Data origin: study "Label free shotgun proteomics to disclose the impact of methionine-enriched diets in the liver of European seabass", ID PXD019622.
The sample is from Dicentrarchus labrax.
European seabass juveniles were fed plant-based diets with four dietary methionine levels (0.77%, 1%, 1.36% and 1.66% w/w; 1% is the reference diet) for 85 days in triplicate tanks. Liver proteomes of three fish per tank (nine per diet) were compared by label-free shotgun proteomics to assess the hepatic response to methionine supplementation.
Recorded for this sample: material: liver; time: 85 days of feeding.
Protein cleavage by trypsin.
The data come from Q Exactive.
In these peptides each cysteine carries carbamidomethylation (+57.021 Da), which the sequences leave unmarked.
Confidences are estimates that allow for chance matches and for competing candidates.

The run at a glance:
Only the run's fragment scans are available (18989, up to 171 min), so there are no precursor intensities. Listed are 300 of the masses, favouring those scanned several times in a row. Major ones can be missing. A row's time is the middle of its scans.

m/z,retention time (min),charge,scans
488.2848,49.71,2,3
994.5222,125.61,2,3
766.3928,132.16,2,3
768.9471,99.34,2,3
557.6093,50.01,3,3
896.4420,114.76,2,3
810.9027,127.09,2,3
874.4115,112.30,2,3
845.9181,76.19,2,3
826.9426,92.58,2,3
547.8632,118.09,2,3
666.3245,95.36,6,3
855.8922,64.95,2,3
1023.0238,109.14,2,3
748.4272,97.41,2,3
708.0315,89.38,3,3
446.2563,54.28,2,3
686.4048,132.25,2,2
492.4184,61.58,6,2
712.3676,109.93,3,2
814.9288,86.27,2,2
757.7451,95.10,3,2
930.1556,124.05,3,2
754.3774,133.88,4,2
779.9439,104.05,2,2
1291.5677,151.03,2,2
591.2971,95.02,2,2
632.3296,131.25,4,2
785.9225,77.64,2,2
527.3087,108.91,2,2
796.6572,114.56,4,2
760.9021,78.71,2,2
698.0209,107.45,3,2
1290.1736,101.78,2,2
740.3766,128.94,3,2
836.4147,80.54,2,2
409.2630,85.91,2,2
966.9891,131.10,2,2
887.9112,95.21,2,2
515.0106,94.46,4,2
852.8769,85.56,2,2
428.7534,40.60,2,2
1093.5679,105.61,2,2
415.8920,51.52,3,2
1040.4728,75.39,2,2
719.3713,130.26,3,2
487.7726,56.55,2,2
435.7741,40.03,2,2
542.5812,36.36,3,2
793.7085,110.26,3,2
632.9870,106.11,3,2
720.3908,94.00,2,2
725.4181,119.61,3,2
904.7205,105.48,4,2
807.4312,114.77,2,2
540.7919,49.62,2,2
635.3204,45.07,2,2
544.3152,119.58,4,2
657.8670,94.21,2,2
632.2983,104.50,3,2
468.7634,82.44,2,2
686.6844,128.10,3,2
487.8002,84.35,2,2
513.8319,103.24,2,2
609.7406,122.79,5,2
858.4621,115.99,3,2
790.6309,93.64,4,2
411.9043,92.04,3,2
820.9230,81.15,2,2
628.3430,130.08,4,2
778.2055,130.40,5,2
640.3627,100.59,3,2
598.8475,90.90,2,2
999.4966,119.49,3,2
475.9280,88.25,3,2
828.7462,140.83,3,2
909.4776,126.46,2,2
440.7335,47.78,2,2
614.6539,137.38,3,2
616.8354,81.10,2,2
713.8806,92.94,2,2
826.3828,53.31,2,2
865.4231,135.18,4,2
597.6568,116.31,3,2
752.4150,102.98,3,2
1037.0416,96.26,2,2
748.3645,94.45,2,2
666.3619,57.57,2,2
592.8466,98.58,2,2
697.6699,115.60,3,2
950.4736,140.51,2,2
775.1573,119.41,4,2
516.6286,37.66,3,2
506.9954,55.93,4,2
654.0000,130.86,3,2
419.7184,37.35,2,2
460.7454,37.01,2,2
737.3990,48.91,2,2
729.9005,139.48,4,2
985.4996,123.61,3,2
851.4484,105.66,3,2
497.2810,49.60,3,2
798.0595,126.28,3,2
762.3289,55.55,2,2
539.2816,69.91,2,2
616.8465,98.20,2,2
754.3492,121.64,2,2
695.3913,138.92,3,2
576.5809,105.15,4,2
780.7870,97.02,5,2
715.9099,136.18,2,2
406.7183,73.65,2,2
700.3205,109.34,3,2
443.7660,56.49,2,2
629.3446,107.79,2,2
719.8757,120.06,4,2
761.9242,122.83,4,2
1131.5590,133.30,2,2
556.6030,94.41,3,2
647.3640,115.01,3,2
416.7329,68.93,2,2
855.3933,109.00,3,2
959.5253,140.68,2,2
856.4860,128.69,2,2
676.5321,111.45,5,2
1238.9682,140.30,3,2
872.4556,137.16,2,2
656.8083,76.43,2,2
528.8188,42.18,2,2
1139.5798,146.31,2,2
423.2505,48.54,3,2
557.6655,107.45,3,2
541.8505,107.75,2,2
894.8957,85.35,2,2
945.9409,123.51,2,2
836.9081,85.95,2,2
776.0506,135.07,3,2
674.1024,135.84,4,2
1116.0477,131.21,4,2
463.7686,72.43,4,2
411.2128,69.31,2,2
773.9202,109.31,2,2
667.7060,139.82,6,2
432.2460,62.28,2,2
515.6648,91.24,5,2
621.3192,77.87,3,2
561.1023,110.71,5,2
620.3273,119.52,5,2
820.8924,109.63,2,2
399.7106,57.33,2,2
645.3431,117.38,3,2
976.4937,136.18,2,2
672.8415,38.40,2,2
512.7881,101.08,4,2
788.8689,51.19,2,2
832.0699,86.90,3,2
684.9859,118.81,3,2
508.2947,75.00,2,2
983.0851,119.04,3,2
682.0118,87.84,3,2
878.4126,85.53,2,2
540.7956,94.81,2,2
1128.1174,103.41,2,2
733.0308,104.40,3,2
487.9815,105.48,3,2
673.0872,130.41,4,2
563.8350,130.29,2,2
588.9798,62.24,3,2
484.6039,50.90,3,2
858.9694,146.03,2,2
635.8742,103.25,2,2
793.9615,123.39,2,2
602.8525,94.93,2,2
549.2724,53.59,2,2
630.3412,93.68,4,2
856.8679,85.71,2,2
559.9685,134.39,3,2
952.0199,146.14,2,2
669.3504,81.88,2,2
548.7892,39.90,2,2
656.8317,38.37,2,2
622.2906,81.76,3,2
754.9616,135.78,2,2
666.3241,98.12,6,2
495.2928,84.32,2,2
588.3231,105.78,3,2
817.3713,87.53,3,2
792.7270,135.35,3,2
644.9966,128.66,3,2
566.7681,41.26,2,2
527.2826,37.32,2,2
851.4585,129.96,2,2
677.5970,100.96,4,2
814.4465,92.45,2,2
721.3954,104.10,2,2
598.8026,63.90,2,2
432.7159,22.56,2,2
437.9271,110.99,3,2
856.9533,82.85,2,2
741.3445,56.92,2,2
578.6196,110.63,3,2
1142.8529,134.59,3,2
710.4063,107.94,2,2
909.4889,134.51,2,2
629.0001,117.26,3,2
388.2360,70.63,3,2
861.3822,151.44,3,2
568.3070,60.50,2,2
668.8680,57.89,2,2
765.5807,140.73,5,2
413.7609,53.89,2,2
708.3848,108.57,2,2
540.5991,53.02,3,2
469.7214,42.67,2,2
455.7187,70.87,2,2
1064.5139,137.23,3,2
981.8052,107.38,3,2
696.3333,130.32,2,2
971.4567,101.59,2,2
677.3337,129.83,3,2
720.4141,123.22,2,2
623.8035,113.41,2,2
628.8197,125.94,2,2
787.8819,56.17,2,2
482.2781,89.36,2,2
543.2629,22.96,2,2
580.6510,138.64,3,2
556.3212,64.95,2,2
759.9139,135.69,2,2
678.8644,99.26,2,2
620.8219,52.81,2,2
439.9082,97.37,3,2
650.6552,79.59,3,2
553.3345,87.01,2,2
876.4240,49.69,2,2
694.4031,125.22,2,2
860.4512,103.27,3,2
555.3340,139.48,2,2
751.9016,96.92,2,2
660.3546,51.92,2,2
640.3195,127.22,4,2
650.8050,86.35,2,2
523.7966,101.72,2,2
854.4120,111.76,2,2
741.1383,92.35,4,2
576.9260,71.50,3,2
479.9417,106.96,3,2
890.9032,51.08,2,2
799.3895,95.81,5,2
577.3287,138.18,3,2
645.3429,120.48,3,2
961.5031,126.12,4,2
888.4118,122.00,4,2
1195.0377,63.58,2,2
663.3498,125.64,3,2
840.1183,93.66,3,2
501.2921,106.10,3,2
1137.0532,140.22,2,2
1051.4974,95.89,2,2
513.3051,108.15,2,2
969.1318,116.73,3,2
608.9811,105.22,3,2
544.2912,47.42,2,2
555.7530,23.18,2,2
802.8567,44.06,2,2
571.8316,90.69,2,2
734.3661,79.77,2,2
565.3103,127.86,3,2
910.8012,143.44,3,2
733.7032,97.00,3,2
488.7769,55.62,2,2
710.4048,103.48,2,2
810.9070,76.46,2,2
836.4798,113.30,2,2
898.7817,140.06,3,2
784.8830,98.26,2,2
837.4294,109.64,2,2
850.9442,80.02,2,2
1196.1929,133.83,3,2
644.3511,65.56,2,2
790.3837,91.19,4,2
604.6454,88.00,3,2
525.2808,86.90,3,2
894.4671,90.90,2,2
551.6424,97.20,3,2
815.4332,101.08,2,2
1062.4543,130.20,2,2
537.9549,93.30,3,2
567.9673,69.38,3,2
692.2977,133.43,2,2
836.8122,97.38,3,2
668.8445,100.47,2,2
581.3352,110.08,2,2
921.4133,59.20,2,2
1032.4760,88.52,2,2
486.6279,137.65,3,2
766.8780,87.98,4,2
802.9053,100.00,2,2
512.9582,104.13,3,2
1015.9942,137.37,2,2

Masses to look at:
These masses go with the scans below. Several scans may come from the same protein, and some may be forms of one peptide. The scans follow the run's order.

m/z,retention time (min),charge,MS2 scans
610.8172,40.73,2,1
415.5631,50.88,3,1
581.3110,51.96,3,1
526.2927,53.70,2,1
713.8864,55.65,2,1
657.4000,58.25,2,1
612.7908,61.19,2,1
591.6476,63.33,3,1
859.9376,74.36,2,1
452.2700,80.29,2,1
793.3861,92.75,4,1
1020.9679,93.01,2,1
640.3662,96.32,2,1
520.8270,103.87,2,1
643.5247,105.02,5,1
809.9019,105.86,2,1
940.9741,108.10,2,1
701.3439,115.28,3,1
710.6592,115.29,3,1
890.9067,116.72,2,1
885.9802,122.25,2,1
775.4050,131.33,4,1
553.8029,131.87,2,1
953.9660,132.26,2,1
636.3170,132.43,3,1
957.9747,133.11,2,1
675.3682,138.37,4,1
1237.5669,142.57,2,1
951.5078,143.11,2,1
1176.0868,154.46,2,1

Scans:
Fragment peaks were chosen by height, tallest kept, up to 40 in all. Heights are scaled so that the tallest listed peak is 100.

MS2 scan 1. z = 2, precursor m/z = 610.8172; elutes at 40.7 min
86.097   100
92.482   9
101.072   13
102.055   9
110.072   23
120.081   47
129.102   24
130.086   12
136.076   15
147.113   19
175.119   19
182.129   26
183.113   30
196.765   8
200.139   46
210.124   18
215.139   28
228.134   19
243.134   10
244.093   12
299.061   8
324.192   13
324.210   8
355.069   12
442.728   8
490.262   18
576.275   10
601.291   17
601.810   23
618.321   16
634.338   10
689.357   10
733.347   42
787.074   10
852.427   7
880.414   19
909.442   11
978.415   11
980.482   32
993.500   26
Peaks accounted for: 147.113 y1 +K, 490.262 y5, 618.321 y6 +Q, 733.347 y7 +D, 880.414 y8 +F, 993.500 y9 +L, 228.134 b2 +QV, 129.102 y1-H2O, 130.086 y1-NH3, 601.291 y6-NH3, 210.124 b2-H2O, 324.192 b3-NH3, 101.072 a1, 200.139 a2, 601.810 precursor-H2O^2+, 244.093 int. DQ, 86.097 immonium L/I, 120.081 immonium F
Candidate peptides:
1. QVLFDQSGQAK | 0.99
From: Major vault protein (mvp, A0A8C4DMN4)

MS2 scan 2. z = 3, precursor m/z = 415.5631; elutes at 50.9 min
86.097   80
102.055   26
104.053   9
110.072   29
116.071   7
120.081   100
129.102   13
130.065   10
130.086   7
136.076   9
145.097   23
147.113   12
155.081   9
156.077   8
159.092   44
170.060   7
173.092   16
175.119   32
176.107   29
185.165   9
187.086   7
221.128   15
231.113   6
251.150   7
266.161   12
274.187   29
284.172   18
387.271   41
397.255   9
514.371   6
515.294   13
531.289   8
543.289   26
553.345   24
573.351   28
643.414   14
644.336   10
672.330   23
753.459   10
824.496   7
Peaks accounted for: 175.119 y1 +R, 274.187 y2 +V, 387.271 y3 +L, 573.351 y4 +W, 543.289 b5, 672.330 b6 +E, 120.081 b2-NH3^2+, 515.294 a5, 644.336 a6, 86.097 immonium L/I, 102.055 immonium E, 159.092 immonium W
Candidate peptides:
1. RVTGEEWLVR | 0.99
From: Major vault protein (mvp, A0A8C4DMN4)
Probably co-isolated: FTATASLGVIHK (3+), giving 147.113 y1, 284.172 y2, 397.255 y3, 553.345 y5, 753.459 y7, 824.496 y8

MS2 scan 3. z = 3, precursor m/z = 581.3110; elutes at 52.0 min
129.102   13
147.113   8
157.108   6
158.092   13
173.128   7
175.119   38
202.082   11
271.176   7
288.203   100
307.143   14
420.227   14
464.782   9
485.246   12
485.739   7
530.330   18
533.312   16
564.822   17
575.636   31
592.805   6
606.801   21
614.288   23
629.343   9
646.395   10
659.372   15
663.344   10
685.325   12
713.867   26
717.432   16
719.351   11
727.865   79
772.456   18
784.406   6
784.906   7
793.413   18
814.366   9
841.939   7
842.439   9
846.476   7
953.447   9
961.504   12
Peaks accounted for: 175.119 y1 +R, 288.203 y2 +L, 530.330 y4 +LE, 659.372 y5 +E, 772.456 y6 +L, 464.782 y7^2+ +R, 564.822 y9^2+ +AE, 629.343 y10^2+ +E, 793.413 y13^2+ +AQE, 485.246 b4, 614.288 b5 +E, 685.325 b6 +A, 814.366 b7 +E, 485.739 b8^2+ +R, 606.801 b10^2+ +LE, 663.344 b11^2+ +L, 727.865 b12^2+ +E, 784.406 b13^2+ +L, 157.108 y1-H2O, 158.092 y1-NH3, 271.176 y2-NH3, 784.906 y13-NH3^2+, 953.447 b8-NH3, 719.351 b12-NH3^2+, 575.636 precursor-NH3^3+
Candidate peptides:
1. RAQEEAERLELELR | 0.99
From: Moesin (msna, A0A8P4G188)

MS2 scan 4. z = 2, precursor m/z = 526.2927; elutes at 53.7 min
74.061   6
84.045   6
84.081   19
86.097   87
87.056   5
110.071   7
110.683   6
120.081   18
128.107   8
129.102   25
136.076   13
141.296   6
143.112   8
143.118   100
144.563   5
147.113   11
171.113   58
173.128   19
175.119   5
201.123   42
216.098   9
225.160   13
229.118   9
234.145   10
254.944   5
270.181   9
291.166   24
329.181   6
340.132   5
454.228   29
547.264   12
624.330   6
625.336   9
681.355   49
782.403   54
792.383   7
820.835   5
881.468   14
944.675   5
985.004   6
Peaks accounted for: 147.113 y1 +K, 234.145 y2 +S, 291.166 y3 +G, 454.228 y4 +Y, 624.330 y6 +GL, 681.355 y7 +G, 782.403 y8 +T, 881.468 y9 +V, 171.113 b2 +GL, 270.181 b3 +V, 129.102 y1-H2O, 143.118 a2, 173.128 int. VT-CO, 201.123 int. VT, 216.098 int. TGG, 329.181 int. TGGL, 74.061 immonium T, 84.081 immonium K-NH3, 86.097 immonium L/I, 136.076 immonium Y
Candidate peptides:
1. GLVTGGLYGSK | 0.99
From: Cathepsin B (LOC127368662, A0A8C4GSW0)

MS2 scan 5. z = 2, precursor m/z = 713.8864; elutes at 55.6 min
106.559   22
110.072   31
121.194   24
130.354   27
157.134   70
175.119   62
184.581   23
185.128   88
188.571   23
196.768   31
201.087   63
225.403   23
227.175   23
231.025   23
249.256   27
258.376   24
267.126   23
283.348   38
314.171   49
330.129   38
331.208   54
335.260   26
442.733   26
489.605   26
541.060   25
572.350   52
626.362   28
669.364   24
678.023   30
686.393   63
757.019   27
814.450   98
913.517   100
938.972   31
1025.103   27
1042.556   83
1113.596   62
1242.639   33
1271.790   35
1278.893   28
Peaks accounted for: 175.119 y1 +R, 331.208 y3 +GV, 572.350 y5 +LQ, 686.393 y6 +N, 814.450 y7 +Q, 913.517 y8 +V, 1042.556 y9 +E, 1113.596 y10 +A, 1242.639 y11 +E, 185.128 b2 +IA, 314.171 b3 +E, 669.364 y6-NH3, 157.134 a2, 201.087 int. AE, 330.129 int. EAE
Candidate peptides:
1. IAEAEVQNLQGVR | 0.99
From: ubiquitinyl hydrolase 1 (otud6b, A0A8C4H403)

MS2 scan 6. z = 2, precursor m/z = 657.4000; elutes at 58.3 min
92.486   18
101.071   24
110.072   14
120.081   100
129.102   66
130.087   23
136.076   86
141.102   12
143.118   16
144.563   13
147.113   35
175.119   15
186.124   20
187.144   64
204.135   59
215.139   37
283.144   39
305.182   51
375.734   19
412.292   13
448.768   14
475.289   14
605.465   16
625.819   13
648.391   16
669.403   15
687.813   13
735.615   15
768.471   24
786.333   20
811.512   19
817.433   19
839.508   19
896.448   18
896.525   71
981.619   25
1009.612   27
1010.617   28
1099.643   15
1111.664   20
Peaks accounted for: 147.113 y1 +K, 204.135 y2 +G, 305.182 y3 +T, 896.525 b7, 448.768 b7^2+, 1009.612 b8 +L, 129.102 y1-H2O, 130.087 y1-NH3, 186.124 y2-H2O, 981.619 a8, 648.391 precursor-H2O^2+, 1010.617 b8 isotope
Candidate peptides:
1. LREILRDLTGK | 0.90
From: ribonuclease H (A0A8C4NSX5)

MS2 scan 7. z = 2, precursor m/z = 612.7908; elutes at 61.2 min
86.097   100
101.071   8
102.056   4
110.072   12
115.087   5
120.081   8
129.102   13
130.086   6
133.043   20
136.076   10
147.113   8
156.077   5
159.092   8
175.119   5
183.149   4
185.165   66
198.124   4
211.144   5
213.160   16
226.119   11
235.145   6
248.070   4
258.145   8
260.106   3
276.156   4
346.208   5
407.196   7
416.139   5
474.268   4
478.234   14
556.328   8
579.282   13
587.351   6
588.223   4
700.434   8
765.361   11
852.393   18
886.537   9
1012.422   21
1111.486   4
Peaks accounted for: 147.113 y1 +K, 276.156 y2 +E, 407.196 y3 +M, 478.234 y4 +A, 579.282 y5 +T, 765.361 y6 +W, 852.393 y7 +S, 1012.422 y8 +C, 1111.486 y9 +V, 213.160 b2 +IV, 129.102 y1-H2O, 130.086 y1-NH3, 258.145 y2-H2O, 185.165 a2, 248.070 int. CS, 260.106 int. VC, 86.097 immonium L/I, 102.056 immonium E, 133.043 immonium C(cam), 159.092 immonium W
Candidate peptides:
1. IVCSWTAMEK | 0.99
From: Phytanoyl-CoA dioxygenase, peroxisomal (phyh, A0A8P4K2P9)
Probably co-isolated: LPQSVLLQAQK (2+), giving 211.144 b2, 346.208 y3, 474.268 y4, 587.351 y5, 700.434 y6, 886.537 y8

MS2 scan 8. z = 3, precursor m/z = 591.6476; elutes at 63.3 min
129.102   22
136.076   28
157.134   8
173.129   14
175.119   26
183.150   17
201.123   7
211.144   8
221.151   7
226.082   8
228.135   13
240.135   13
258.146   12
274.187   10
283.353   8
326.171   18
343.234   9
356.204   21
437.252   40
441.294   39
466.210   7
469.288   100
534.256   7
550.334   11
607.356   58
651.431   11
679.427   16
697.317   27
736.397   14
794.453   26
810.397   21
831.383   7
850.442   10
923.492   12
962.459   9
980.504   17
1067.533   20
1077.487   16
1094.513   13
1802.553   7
Peaks accounted for: 175.119 y1 +R, 274.187 y2 +V, 437.252 y3 +Y, 550.334 y4 +I, 607.356 y5 +G, 736.397 y6 +E, 850.442 y7 +N, 1094.513 y9 +DE, 356.204 b3 +RQA, 469.288 b4 +I, 679.427 b6 +PL, 794.453 b7 +D, 923.492 b8 +E, 962.459 y8-NH3, 1077.487 y9-NH3, 441.294 a4, 651.431 a6, 183.150 int. IP-CO, 211.144 int. IP, 326.171 int. PLD, 136.076 immonium Y
Candidate peptides:
1. RQAIPLDENEGIYVR | 0.99
From: Major vault protein (mvp, A0A8C4DMN4)

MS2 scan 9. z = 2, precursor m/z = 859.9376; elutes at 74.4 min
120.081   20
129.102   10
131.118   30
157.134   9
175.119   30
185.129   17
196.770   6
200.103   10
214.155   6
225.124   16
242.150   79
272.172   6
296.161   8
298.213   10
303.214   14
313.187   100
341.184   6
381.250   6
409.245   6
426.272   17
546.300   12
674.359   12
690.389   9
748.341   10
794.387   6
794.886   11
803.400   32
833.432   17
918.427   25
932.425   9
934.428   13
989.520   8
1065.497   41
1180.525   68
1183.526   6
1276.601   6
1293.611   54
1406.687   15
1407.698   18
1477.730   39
Peaks accounted for: 175.119 y1 +R, 303.214 y2 +K, 546.300 y5 +GGE, 674.359 y6 +Q, 803.400 y7 +E, 918.427 y8 +D, 1065.497 y9 +F, 1180.525 y10 +D, 1293.611 y11 +L, 1406.687 y12 +L, 1477.730 y13 +A, 242.150 b2 +LQ, 313.187 b3 +A, 426.272 b4 +L, 794.387 y14-H2O^2+, 794.886 y14-NH3^2+, 225.124 b2-NH3, 296.161 b3-NH3, 409.245 b4-NH3, 214.155 a2, 157.134 int. AL-CO, 185.129 int. AL, 200.103 int. QA, 298.213 int. ALL, 120.081 immonium F, 1407.698 y12 isotope
Candidate peptides:
1. LQALLDFDEQGGEKR | 0.99
From: Major vault protein (mvp, A0A8C4DMN4)

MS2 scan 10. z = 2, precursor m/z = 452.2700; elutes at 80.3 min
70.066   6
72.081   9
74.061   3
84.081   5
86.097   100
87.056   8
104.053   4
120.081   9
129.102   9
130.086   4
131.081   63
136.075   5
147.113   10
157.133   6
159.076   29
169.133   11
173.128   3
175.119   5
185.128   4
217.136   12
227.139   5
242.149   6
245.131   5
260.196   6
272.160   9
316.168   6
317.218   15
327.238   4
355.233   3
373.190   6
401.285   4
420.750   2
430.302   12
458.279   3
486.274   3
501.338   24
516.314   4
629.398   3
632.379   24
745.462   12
Peaks accounted for: 147.113 y1 +K, 260.196 y2 +L, 317.218 y3 +G, 430.302 y4 +L, 501.338 y5 +A, 632.379 y6 +M, 745.462 y7 +L, 159.076 b2 +SA, 272.160 b3 +L, 129.102 y1-H2O, 130.086 y1-NH3, 131.081 a2, 157.133 int. AL-CO, 185.128 int. AL, 217.136 int. LM-CO, 242.149 int. ALG, 245.131 int. LM, 316.168 int. ALM, 355.233 int. ALGL, 373.190 int. MALG, 84.081 immonium K-NH3, 86.097 immonium L/I, 104.053 immonium M
Candidate peptides:
1. SALMALGLK | 0.99
From: Splicing factor 3a, subunit 3 (sf3a3, A0A8P4KGS1)

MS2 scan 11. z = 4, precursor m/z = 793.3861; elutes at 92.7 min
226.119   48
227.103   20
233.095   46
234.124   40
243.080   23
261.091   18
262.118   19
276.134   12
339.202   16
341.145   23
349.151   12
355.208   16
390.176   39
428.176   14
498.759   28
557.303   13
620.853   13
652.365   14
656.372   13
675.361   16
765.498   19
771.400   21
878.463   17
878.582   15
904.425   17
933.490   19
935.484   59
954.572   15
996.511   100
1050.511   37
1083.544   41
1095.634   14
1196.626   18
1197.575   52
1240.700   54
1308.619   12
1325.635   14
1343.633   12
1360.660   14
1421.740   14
Peaks accounted for: 355.208 y3 +HAK, 557.303 y5 +TT, 656.372 y6 +V, 771.400 y7 +D, 996.511 y9 +PQ, 498.759 y9^2+, 1083.544 y10 +S, 1196.626 y11 +L, 1421.740 y13 +PQ, 261.091 b2 +EM, 243.080 b2-H2O, 233.095 a2, 339.202 int. PQL, 341.145 int. PNE, 428.176 int. PNES
Candidate peptides:
1. EMEPLGWIHTQPNESPQLSPQDVTTHAK | 0.90
From: Pre-mRNA-processing-splicing factor 8 (prpf8, A0A8C4GJJ1)

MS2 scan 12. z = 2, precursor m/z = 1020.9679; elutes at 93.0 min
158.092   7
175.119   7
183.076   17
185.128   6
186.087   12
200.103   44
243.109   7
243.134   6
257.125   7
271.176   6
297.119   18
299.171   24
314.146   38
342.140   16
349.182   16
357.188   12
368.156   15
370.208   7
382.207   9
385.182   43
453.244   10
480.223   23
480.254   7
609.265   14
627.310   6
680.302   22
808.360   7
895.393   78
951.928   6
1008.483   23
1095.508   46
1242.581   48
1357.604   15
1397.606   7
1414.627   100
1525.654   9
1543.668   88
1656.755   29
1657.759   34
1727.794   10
Peaks accounted for: 175.119 y1 +R, 349.182 y3 +SS, 480.223 y4 +M, 609.265 y5 +E, 680.302 y6 +A, 808.360 y7 +Q, 895.393 y8 +S, 1008.483 y9 +I, 1095.508 y10 +S, 1242.581 y11 +F, 1357.604 y12 +D, 1414.627 y13 +G, 1543.668 y14 +E, 1656.755 y15 +L, 1727.794 y16 +A, 200.103 b2 +AQ, 314.146 b3 +N, 385.182 b4 +A, 627.310 b6 +LE, 158.092 y1-NH3, 1397.606 y13-NH3, 1525.654 y14-H2O, 183.076 b2-NH3, 297.119 b3-NH3, 368.156 b4-NH3, 480.254 b5-H2O, 357.188 a4, 185.128 int. AL, 186.087 int. NA, 243.109 int. QN, 243.134 int. LE, 299.171 int. NAL, 1657.759 y15 isotope
Candidate peptides:
1. AQNALEGDFSISQAEMSSR | 0.99
From: ATP-binding cassette sub-family F member 1 (abcf1, A0A8P4KAD4)

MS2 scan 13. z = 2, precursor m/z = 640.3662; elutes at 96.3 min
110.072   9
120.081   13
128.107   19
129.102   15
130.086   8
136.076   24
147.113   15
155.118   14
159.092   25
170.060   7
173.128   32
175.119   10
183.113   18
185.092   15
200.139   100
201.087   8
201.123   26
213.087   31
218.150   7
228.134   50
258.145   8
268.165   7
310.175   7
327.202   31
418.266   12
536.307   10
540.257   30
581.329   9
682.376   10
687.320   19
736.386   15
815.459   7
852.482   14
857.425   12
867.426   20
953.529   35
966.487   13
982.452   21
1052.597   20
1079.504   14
Peaks accounted for: 147.113 y1 +K, 218.150 y2 +A, 418.266 y4 +SL, 581.329 y5 +Y, 682.376 y6 +T, 852.482 y8 +GL, 953.529 y9 +T, 1052.597 y10 +V, 228.134 b2 +NL, 327.202 b3 +V, 129.102 y1-H2O, 130.086 y1-NH3, 201.123 y2-NH3, 310.175 b3-NH3, 200.139 a2, 258.145 int. VTG, 136.076 immonium Y
Candidate peptides:
1. NLVTGLTYSLAK | 0.99
From: 28S ribosomal protein S30, mitochondrial (mrps30, A0A8P4KE73)
Probably co-isolated: VTPDMAEFLEK (2+), giving 536.307 y4, 736.386 y6, 867.426 y7, 982.452 y8, 1079.504 y9

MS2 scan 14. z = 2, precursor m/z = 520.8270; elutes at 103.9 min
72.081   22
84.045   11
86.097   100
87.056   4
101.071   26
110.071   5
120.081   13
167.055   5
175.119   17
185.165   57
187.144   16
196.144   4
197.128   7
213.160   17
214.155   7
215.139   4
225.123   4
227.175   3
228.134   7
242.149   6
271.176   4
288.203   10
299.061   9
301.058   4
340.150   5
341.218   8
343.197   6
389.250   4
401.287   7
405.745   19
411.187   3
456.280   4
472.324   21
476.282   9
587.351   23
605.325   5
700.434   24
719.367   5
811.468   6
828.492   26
Peaks accounted for: 175.119 y1 +R, 288.203 y2 +L, 401.287 y3 +L, 472.324 y4 +A, 587.351 y5 +D, 700.434 y6 +L, 828.492 y7 +Q, 213.160 b2 +IV, 341.218 b3 +Q, 271.176 y2-NH3, 811.468 y7-NH3, 405.745 y7-H2O^2+, 185.165 a2, 214.155 int. QL-CO, 227.175 int. LL, 228.134 int. VQ, 242.149 int. QL, 72.081 immonium V, 84.045 immonium Q-NH3, 86.097 immonium L/I, 101.071 immonium Q
Candidate peptides:
1. IVQLDALLR | 0.99
From: Proteasome activator complex subunit 2 (psme2, A0A8P4K118)

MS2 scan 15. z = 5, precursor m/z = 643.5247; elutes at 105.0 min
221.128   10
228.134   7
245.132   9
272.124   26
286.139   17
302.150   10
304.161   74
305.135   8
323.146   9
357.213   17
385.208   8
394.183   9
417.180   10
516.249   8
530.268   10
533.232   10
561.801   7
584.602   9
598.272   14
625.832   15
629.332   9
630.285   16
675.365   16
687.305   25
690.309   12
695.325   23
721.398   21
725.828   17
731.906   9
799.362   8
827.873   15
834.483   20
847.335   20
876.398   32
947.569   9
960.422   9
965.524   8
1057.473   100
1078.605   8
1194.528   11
Peaks accounted for: 304.161 y2 +ER, 533.232 y4 +ND, 630.285 y5 +P, 687.305 y6 +G, 847.335 y7 +C, 960.422 y8 +L, 1057.473 y9 +P, 1194.528 y10 +H, 690.309 y12^2+ +GQ, 725.828 y13^2+ +A, 799.362 y14^2+ +F, 827.873 y15^2+ +G, 876.398 y16^2+ +P, 584.602 y16^3+, 272.124 b3 +VGD, 385.208 b4 +I, 516.249 b5 +M, 629.332 b6 +L, 561.801 b10^2+, 675.365 b12^2+ +IN, 731.906 b13^2+ +L, 357.213 a4, 228.134 int. IN, 245.132 int. IM, 286.139 int. GDI, 302.150 int. PGF, 323.146 int. GQH, 394.183 int. AGQH, 417.180 int. GDIM
Candidate peptides:
1. VGDIMLIKDHINLPGFAGQHPLCGPNDER | 0.99
From: Purine nucleoside phosphorylase (pnp4b, A0A8P4GNP7)

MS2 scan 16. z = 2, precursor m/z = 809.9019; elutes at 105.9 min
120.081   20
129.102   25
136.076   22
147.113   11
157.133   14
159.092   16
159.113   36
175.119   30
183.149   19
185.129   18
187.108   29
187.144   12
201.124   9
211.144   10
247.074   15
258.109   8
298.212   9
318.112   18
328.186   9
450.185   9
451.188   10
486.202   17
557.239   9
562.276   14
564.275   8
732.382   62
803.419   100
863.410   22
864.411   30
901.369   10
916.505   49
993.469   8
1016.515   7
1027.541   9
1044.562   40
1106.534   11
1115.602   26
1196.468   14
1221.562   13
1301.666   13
Peaks accounted for: 175.119 y1 +R, 562.276 y4 +NCL, 732.382 y6 +GL, 803.419 y7 +A, 916.505 y8 +I, 1044.562 y9 +Q, 1115.602 y10 +A, 1301.666 y12 +DA, 187.108 b2 +SV, 1027.541 y9-NH3, 486.202 b5-H2O, 557.239 b6-H2O, 159.113 a2, 157.133 int. IA-CO, 185.129 int. IA, 247.074 int. MD, 258.109 int. DAA, 318.112 int. MDA
Candidate peptides:
1. SVMDAAQIAGLNCLR | 0.99
From: Heat shock protein 4a (hspa4a, A0A8C4EHN0)

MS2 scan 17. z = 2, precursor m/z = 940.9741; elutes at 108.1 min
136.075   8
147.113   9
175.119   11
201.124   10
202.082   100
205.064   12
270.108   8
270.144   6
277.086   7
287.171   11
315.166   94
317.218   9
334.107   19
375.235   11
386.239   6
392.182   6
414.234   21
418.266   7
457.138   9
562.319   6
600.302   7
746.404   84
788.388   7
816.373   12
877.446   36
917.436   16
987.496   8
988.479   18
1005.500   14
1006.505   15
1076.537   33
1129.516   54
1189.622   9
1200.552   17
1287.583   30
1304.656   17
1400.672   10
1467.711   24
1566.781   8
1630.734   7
Peaks accounted for: 147.113 y1 +K, 317.218 y3 +GI, 418.266 y4 +T, 562.319 y6 +GS, 746.404 y8 +PS, 877.446 y9 +M, 1005.500 y10 +Q, 1076.537 y11 +A, 1189.622 y12 +L, 1304.656 y13 +D, 1467.711 y14 +Y, 1566.781 y15 +V, 202.082 b2 +SN, 315.166 b3 +L, 414.234 b4 +V, 988.479 y10-NH3, 788.388 b7-NH3, 287.171 a3, 386.239 a4, 392.182 int. YDL, 136.075 immonium Y, 1006.505 y10 isotope
Candidate peptides:
1. SNLVYDLAQMPSGSTGIK | 0.99
From: Heat shock protein 4a (hspa4a, A0A8C4EHN0)

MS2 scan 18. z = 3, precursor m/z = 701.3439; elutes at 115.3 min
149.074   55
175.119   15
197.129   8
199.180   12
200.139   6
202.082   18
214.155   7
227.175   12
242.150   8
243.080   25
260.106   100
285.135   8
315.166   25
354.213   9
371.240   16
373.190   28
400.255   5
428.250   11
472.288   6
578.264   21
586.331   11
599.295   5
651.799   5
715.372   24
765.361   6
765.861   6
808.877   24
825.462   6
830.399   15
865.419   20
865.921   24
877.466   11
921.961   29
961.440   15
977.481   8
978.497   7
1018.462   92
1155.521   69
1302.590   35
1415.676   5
Peaks accounted for: 175.119 y1 +R, 371.240 y3 +PV, 472.288 y4 +T, 586.331 y5 +N, 715.372 y6 +E, 830.399 y7 +D, 961.440 y8 +M, 1018.462 y9 +G, 1155.521 y10 +H, 578.264 y10^2+, 1302.590 y11 +F, 651.799 y11^2+, 1415.676 y12 +L, 765.361 y13^2+ +N, 808.877 y14^2+ +S, 865.419 y15^2+ +L, 921.961 y16^2+ +L, 260.106 b2 +MQ, 373.190 b3 +L, 354.213 y3-NH3, 977.481 y17-NH3^2+, 243.080 b2-NH3, 197.129 int. PV, 199.180 int. LL-CO, 202.082 int. SN, 214.155 int. QL-CO, 227.175 int. LL, 242.150 int. QL, 285.135 int. FH, 315.166 int. LSN, 428.250 int. LLSN, 765.861 y13^2+ isotope, 865.921 y15^2+ isotope
Candidate peptides:
1. MQLLSNLFHGMDENTPVR | 0.99
From: Eukaryotic translation initiation factor 3 subunit M (EIF3M, A0A8P4KPK7)

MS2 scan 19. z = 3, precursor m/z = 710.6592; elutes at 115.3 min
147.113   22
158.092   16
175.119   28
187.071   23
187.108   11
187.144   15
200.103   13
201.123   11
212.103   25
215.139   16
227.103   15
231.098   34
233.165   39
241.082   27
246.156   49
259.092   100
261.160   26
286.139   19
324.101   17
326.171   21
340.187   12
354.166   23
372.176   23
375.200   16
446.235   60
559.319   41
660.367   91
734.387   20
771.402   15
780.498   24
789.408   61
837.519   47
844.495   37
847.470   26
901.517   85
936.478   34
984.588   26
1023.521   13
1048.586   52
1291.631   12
Peaks accounted for: 175.119 y1 +R, 246.156 y2 +A, 375.200 y3 +E, 446.235 y4 +A, 559.319 y5 +I, 660.367 y6 +T, 789.408 y7 +E, 936.478 y8 +F, 1291.631 y12, 187.071 b2 +EG, 286.139 b3 +V, 158.092 y1-NH3, 771.402 y7-H2O
Candidate peptides:
1. EGVYCMVSGPNFETIAEAR | 0.99
From: Purine nucleoside phosphorylase (pnp4b, A0A8P4GNP7)

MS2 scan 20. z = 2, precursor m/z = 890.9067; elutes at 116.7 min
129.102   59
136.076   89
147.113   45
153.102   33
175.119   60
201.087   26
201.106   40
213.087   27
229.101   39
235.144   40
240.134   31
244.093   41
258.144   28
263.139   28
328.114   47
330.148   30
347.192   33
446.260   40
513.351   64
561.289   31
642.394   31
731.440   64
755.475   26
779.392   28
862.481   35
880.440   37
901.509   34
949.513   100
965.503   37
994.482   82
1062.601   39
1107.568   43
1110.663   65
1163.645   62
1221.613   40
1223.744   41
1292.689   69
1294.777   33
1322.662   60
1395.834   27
Peaks accounted for: 147.113 y1 +K, 347.192 y3 +AE, 446.260 y4 +V, 561.289 y5 +D, 779.392 y7 +AF, 880.440 y8 +T, 994.482 y9 +N, 1107.568 y10 +L, 1221.613 y11 +N, 1322.662 y12 +T, 328.114 b3 +DDP, 129.102 y1-H2O, 258.144 y2-H2O, 330.148 int. PMT
Candidate peptides:
1. DDPMTNLNTAFDVAEK | 0.98
From: Actinin, alpha 1 (A0A8C4GJX6)
Probably co-isolated: ASVETALNQLLEPIRK (2+), giving 513.351 y4, 642.394 y5, 755.475 y6, 1110.663 y9, 1223.744 y10, 1294.777 y11, 1395.834 y12

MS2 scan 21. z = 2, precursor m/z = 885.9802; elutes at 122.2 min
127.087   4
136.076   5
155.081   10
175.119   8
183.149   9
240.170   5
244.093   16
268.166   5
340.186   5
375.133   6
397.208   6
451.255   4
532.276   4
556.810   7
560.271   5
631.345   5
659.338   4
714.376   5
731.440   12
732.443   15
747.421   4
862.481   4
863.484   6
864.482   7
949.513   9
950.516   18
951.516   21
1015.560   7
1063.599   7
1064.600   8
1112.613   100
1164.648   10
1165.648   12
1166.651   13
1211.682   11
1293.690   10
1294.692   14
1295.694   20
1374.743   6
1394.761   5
Peaks accounted for: 175.119 y1 +R, 1015.560 y9, 1112.613 y10 +P, 556.810 y10^2+, 1211.682 y11 +V, 1374.743 y12 +Y, 155.081 b2 +GP, 268.166 b3 +I, 397.208 b4 +E, 560.271 b5 +Y, 659.338 b6 +V, 127.087 a2, 240.170 a3, 532.276 a5, 631.345 a6, 340.186 int. PIE, 136.076 immonium Y
Candidate peptides:
1. GPIEYVPPATVEVMLR | 0.90
From: Major vault protein (mvp, A0A8C4DMN4)

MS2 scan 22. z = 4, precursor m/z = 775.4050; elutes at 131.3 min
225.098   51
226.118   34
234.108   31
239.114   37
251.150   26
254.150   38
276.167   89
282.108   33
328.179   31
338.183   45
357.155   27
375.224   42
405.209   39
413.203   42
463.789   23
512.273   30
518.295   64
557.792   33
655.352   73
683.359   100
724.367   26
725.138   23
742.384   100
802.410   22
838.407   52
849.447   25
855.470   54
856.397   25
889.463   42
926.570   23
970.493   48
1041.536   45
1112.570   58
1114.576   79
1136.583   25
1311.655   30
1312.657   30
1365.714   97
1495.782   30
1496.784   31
Peaks accounted for: none
Candidate peptides: none found

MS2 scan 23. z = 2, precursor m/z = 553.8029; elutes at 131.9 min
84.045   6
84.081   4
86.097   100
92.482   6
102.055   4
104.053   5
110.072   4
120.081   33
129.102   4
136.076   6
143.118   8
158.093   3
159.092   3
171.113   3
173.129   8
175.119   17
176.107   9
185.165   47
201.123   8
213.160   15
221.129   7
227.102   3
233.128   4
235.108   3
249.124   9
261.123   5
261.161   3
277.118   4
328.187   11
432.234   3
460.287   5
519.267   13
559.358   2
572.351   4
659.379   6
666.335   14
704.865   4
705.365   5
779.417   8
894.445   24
Peaks accounted for: 175.119 y1 +R, 432.234 y3 +WA, 519.267 y4 +S, 666.335 y5 +F, 779.417 y6 +L, 894.445 y7 +D, 213.160 b2 +LV, 328.187 b3 +D, 158.093 y1-NH3, 185.165 a2, 235.108 int. FS, 261.161 int. LF, 86.097 immonium L/I, 120.081 immonium F, 159.092 immonium W
Candidate peptides:
1. LVDLFSWAR | 0.99
From: a variant or close relative of Adducin 3 (A0A8P4GEP0)

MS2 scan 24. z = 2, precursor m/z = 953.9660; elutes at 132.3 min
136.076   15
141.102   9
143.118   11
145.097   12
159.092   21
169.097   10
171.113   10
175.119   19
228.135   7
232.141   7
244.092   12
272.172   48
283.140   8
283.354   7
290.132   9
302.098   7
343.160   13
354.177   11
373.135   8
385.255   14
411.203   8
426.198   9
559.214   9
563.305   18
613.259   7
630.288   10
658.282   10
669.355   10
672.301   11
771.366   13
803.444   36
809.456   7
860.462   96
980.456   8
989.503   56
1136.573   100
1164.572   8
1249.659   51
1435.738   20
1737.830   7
Peaks accounted for: 175.119 y1 +R, 272.172 y2 +P, 385.255 y3 +I, 803.444 y7, 860.462 y8 +G, 989.503 y9 +E, 1136.573 y10 +F, 1249.659 y11 +L, 1435.738 y12 +W, 171.113 b2 +VA, 228.135 b3 +G, 343.160 b4 +D, 658.282 b6 +EW, 771.366 b7 +L, 143.118 a2, 630.288 a6, 244.092 int. AGD, 302.098 int. GDE, 373.135 int. AGDE, 136.076 immonium Y, 159.092 immonium W
Candidate peptides:
1. VAGDEWLFEGPGTYIPR | 0.99
From: Major vault protein (mvp, A0A8C4DMN4)

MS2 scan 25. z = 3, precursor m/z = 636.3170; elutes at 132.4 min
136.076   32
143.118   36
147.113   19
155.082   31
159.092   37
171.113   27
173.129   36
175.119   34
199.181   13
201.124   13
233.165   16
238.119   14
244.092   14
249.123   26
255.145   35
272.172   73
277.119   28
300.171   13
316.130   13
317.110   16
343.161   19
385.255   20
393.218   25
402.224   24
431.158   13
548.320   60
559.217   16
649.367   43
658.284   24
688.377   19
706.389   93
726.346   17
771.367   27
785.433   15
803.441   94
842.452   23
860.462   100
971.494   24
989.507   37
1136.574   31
Same neutral mass as scan 24, in a different charge state and at about the same time. The peaks in common include that scan's b7, y1, y2, y3, y7, y8, y9 and y10.
Peaks accounted for: 175.119 y1 +R, 272.172 y2 +P, 385.255 y3 +I, 548.320 y4 +Y, 649.367 y5 +T, 706.389 y6 +G, 803.441 y7 +P, 402.224 y7^2+, 860.462 y8 +G, 989.507 y9 +E, 1136.574 y10 +F, 171.113 b2 +VA, 343.161 b4 +GD, 658.284 b6 +EW, 771.367 b7 +L, 255.145 y2-NH3, 688.377 y6-H2O, 785.433 y7-H2O, 393.218 y7-H2O^2+, 842.452 y8-H2O, 971.494 y9-H2O, 143.118 a2, 155.082 int. GP, 244.092 int. AGD, 249.123 int. FE-CO, 277.119 int. FE, 300.171 int. WL, 316.130 int. EW, 431.158 int. DEW, 136.076 immonium Y, 159.092 immonium W
Candidate peptides:
1. VAGDEWLFEGPGTYIPR | 0.99
From: Major vault protein (mvp, A0A8C4DMN4)

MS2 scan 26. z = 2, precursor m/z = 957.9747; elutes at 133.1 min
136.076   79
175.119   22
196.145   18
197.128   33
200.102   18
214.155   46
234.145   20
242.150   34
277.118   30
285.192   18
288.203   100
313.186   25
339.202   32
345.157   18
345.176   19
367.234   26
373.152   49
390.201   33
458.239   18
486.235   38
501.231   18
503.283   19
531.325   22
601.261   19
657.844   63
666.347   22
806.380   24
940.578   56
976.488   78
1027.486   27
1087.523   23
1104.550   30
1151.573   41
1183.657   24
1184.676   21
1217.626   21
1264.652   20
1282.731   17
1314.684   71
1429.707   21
Peaks accounted for: 175.119 y1 +R, 288.203 y2 +L, 531.325 y4 +KD, 806.380 y6 +CD, 976.488 y8 +GL, 1104.550 y9 +Q, 1217.626 y10 +L, 1314.684 y11 +P, 657.844 y11^2+, 1429.707 y12 +D, 373.152 b3 +(pyro)-QNF, 486.235 b4 +I, 601.261 b5 +D, 1087.523 y9-NH3, 345.157 a3, 458.239 a4, 214.155 int. LQ-CO, 242.150 int. LQ, 339.202 int. PLQ
Candidate peptides:
1. (pyro)-QNFIDPLQGLCDKDLR | 0.99
From: Endophilin-A2 (sh3gl1b, A0A8C4GNM9)

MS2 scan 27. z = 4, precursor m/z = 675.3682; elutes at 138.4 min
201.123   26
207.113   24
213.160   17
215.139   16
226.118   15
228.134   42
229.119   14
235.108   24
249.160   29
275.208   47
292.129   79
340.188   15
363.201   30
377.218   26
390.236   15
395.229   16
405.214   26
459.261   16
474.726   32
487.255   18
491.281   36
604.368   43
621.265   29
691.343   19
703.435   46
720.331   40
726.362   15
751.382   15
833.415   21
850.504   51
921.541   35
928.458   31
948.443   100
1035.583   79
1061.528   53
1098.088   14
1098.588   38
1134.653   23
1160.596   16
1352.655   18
Peaks accounted for: 275.208 y2 +KK, 390.236 y3 +D, 491.281 y4 +T, 604.368 y5 +L, 703.435 y6 +V, 850.504 y7 +F, 921.541 y8 +A, 1035.583 y9 +N, 1134.653 y10 +V, 1098.088 y20^2+, 228.134 b3 +VGA, 726.362 b14^2+, 226.118 int. PGA, 292.129 int. GAY, 405.214 int. GAYL, 621.265 int. PGAHEE
Candidate peptides:
1. VGAYLPGAHEEVIDIVNAFVLTDKK | 0.99
From: Major vault protein (mvp, A0A8C4DMN4)

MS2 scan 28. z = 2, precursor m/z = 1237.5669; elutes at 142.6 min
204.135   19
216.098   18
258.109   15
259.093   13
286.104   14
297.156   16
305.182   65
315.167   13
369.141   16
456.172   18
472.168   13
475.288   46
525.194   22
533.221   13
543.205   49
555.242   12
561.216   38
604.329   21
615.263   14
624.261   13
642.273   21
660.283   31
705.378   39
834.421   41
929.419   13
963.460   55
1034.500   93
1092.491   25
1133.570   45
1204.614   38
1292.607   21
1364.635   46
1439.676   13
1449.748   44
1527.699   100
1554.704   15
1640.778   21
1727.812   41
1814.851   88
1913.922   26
Peaks accounted for: 204.135 y2 +GK, 305.182 y3 +T, 475.288 y5 +GI, 604.329 y6 +E, 705.378 y7 +T, 834.421 y8 +E, 963.460 y9 +E, 1034.500 y10 +A, 1133.570 y11 +V, 1204.614 y12 +A, 1364.635 y13 +C, 1527.699 y14 +Y, 1640.778 y15 +I, 1727.812 y16 +S, 1814.851 y17 +S, 1913.922 y18 +V, 561.216 b6, 660.283 b7 +V, 286.104 b3-H2O, 472.168 b5-H2O, 543.205 b6-H2O, 642.273 b7-H2O, 929.419 b10-H2O, 1092.491 b11-H2O, 533.221 a6, 258.109 int. EGA, 259.093 int. EE, 315.167 int. GAVS
Candidate peptides:
1. SSEEGAVSSIYCAVAEETEGITGK | 0.99
From: Retinol dehydrogenase 11 (All-trans/9-cis/11-cis) (RDH11, E6ZG24)

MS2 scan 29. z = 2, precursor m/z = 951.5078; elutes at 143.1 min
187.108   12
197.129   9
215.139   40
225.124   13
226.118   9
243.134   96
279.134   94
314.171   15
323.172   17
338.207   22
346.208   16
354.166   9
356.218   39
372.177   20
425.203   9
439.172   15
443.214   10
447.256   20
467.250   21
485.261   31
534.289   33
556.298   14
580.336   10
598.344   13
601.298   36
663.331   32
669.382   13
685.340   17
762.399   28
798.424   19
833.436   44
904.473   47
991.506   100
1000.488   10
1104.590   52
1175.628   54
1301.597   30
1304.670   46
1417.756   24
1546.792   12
Peaks accounted for: 346.208 y4, 447.256 y5 +T, 534.289 y6 +S, 663.331 y7 +E, 762.399 y8 +V, 833.436 y9 +A, 904.473 y10 +A, 991.506 y11 +S, 1104.590 y12 +L, 1175.628 y13 +A, 1304.670 y14 +E, 1417.756 y15 +L, 1546.792 y16 +E, 243.134 b2 +EL, 356.218 b3 +L, 485.261 b4 +E, 598.344 b5 +L, 798.424 b7 +EA, 225.124 b2-H2O, 338.207 b3-H2O, 467.250 b4-H2O, 580.336 b5-H2O, 215.139 a2, 314.171 int. LEA, 354.166 int. ELE-H2O, 372.177 int. ELE, 443.214 int. ELEA
Candidate peptides:
1. ELLELEALSAAVESTGAAK | 0.99
From: Major vault protein (mvp, A0A8C4DMN4)

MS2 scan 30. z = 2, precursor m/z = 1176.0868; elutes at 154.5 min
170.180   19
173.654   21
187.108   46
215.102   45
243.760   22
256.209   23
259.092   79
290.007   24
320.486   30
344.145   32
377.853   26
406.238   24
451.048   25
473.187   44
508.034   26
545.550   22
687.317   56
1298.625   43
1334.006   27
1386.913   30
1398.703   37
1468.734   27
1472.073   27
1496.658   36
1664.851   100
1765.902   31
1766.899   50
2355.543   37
Peaks accounted for: 1298.625 y11, 1664.851 y15, 1765.902 y16 +T, 215.102 b2 +DV, 344.145 b3 +E, 473.187 b4 +E, 687.317 b6 +IT, 187.108 a2, 1766.899 y16 isotope
Candidate peptides:
1. DVEEITPAVVDQFVSDFLAEK | 0.90
From: Nucleoredoxin (A0A8C4I9E2)

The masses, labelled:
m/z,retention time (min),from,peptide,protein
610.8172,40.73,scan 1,QVLFDQSGQAK,mvp
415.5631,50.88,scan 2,RVTGEEWLVR,mvp
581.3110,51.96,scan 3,RAQEEAERLELELR,msna
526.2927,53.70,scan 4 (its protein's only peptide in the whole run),GLVTGGLYGSK,Cathepsin B (A0A8C4GSW0) (rests on one peptide)
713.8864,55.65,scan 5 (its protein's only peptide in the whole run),IAEAEVQNLQGVR,otud6b (rests on one peptide)
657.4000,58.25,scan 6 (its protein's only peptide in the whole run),LREILRDLTGK,ribonuclease H (A0A8C4NSX5) (rests on one peptide)
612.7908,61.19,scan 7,IVCSWTAMEK,phyh
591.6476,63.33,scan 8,RQAIPLDENEGIYVR,mvp
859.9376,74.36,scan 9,LQALLDFDEQGGEKR,mvp
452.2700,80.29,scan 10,SALMALGLK,sf3a3
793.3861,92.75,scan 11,EMEPLGWIHTQPNESPQLSPQDVTTHAK,prpf8
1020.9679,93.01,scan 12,AQNALEGDFSISQAEMSSR,abcf1
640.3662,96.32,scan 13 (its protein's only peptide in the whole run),NLVTGLTYSLAK,mrps30 (rests on one peptide)
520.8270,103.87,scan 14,IVQLDALLR,psme2
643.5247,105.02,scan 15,VGDIMLIKDHINLPGFAGQHPLCGPNDER,pnp4b
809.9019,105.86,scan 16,SVMDAAQIAGLNCLR,hspa4a
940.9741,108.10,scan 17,SNLVYDLAQMPSGSTGIK,hspa4a
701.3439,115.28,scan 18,MQLLSNLFHGMDENTPVR,EIF3M
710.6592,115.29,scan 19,EGVYCMVSGPNFETIAEAR,pnp4b
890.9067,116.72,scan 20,DDPMTNLNTAFDVAEK,"Actinin, alpha 1 (A0A8C4GJX6)"
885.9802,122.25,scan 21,GPIEYVPPATVEVMLR,mvp
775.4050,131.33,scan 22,unassigned,-
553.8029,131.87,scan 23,LVDLFSWAR,a variant or close relative of Adducin 3 (A0A8P4GEP0)
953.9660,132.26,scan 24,VAGDEWLFEGPGTYIPR,mvp
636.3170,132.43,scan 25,VAGDEWLFEGPGTYIPR,mvp
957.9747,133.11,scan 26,(pyro)-QNFIDPLQGLCDKDLR,sh3gl1b
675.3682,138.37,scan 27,VGAYLPGAHEEVIDIVNAFVLTDKK,mvp
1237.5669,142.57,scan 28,SSEEGAVSSIYCAVAEETEGITGK,RDH11
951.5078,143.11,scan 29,ELLELEALSAAVESTGAAK,mvp
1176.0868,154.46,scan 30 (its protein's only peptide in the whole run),DVEEITPAVVDQFVSDFLAEK,Nucleoredoxin (A0A8C4I9E2) (rests on one peptide)

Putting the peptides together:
- Scans 1, 2, 8, 9, 21, 24, 25, 27 and 29: 8 peptides of Major vault protein (mvp, A0A8C4DMN4). These scans cover residues 85-95, 136-167, 203-212, 214-238, 396-426 and 727-745 of its 883 residues.
- Scans 15 and 19: 2 peptides of Purine nucleoside phosphorylase (pnp4b, A0A8P4GNP7). These scans cover residues 131-159 and 194-212 of its 295 residues.
- Scans 16 and 17: 2 peptides of Heat shock protein 4a (hspa4a, A0A8C4EHN0). These scans cover residues 85-102 and 155-169 of its 839 residues.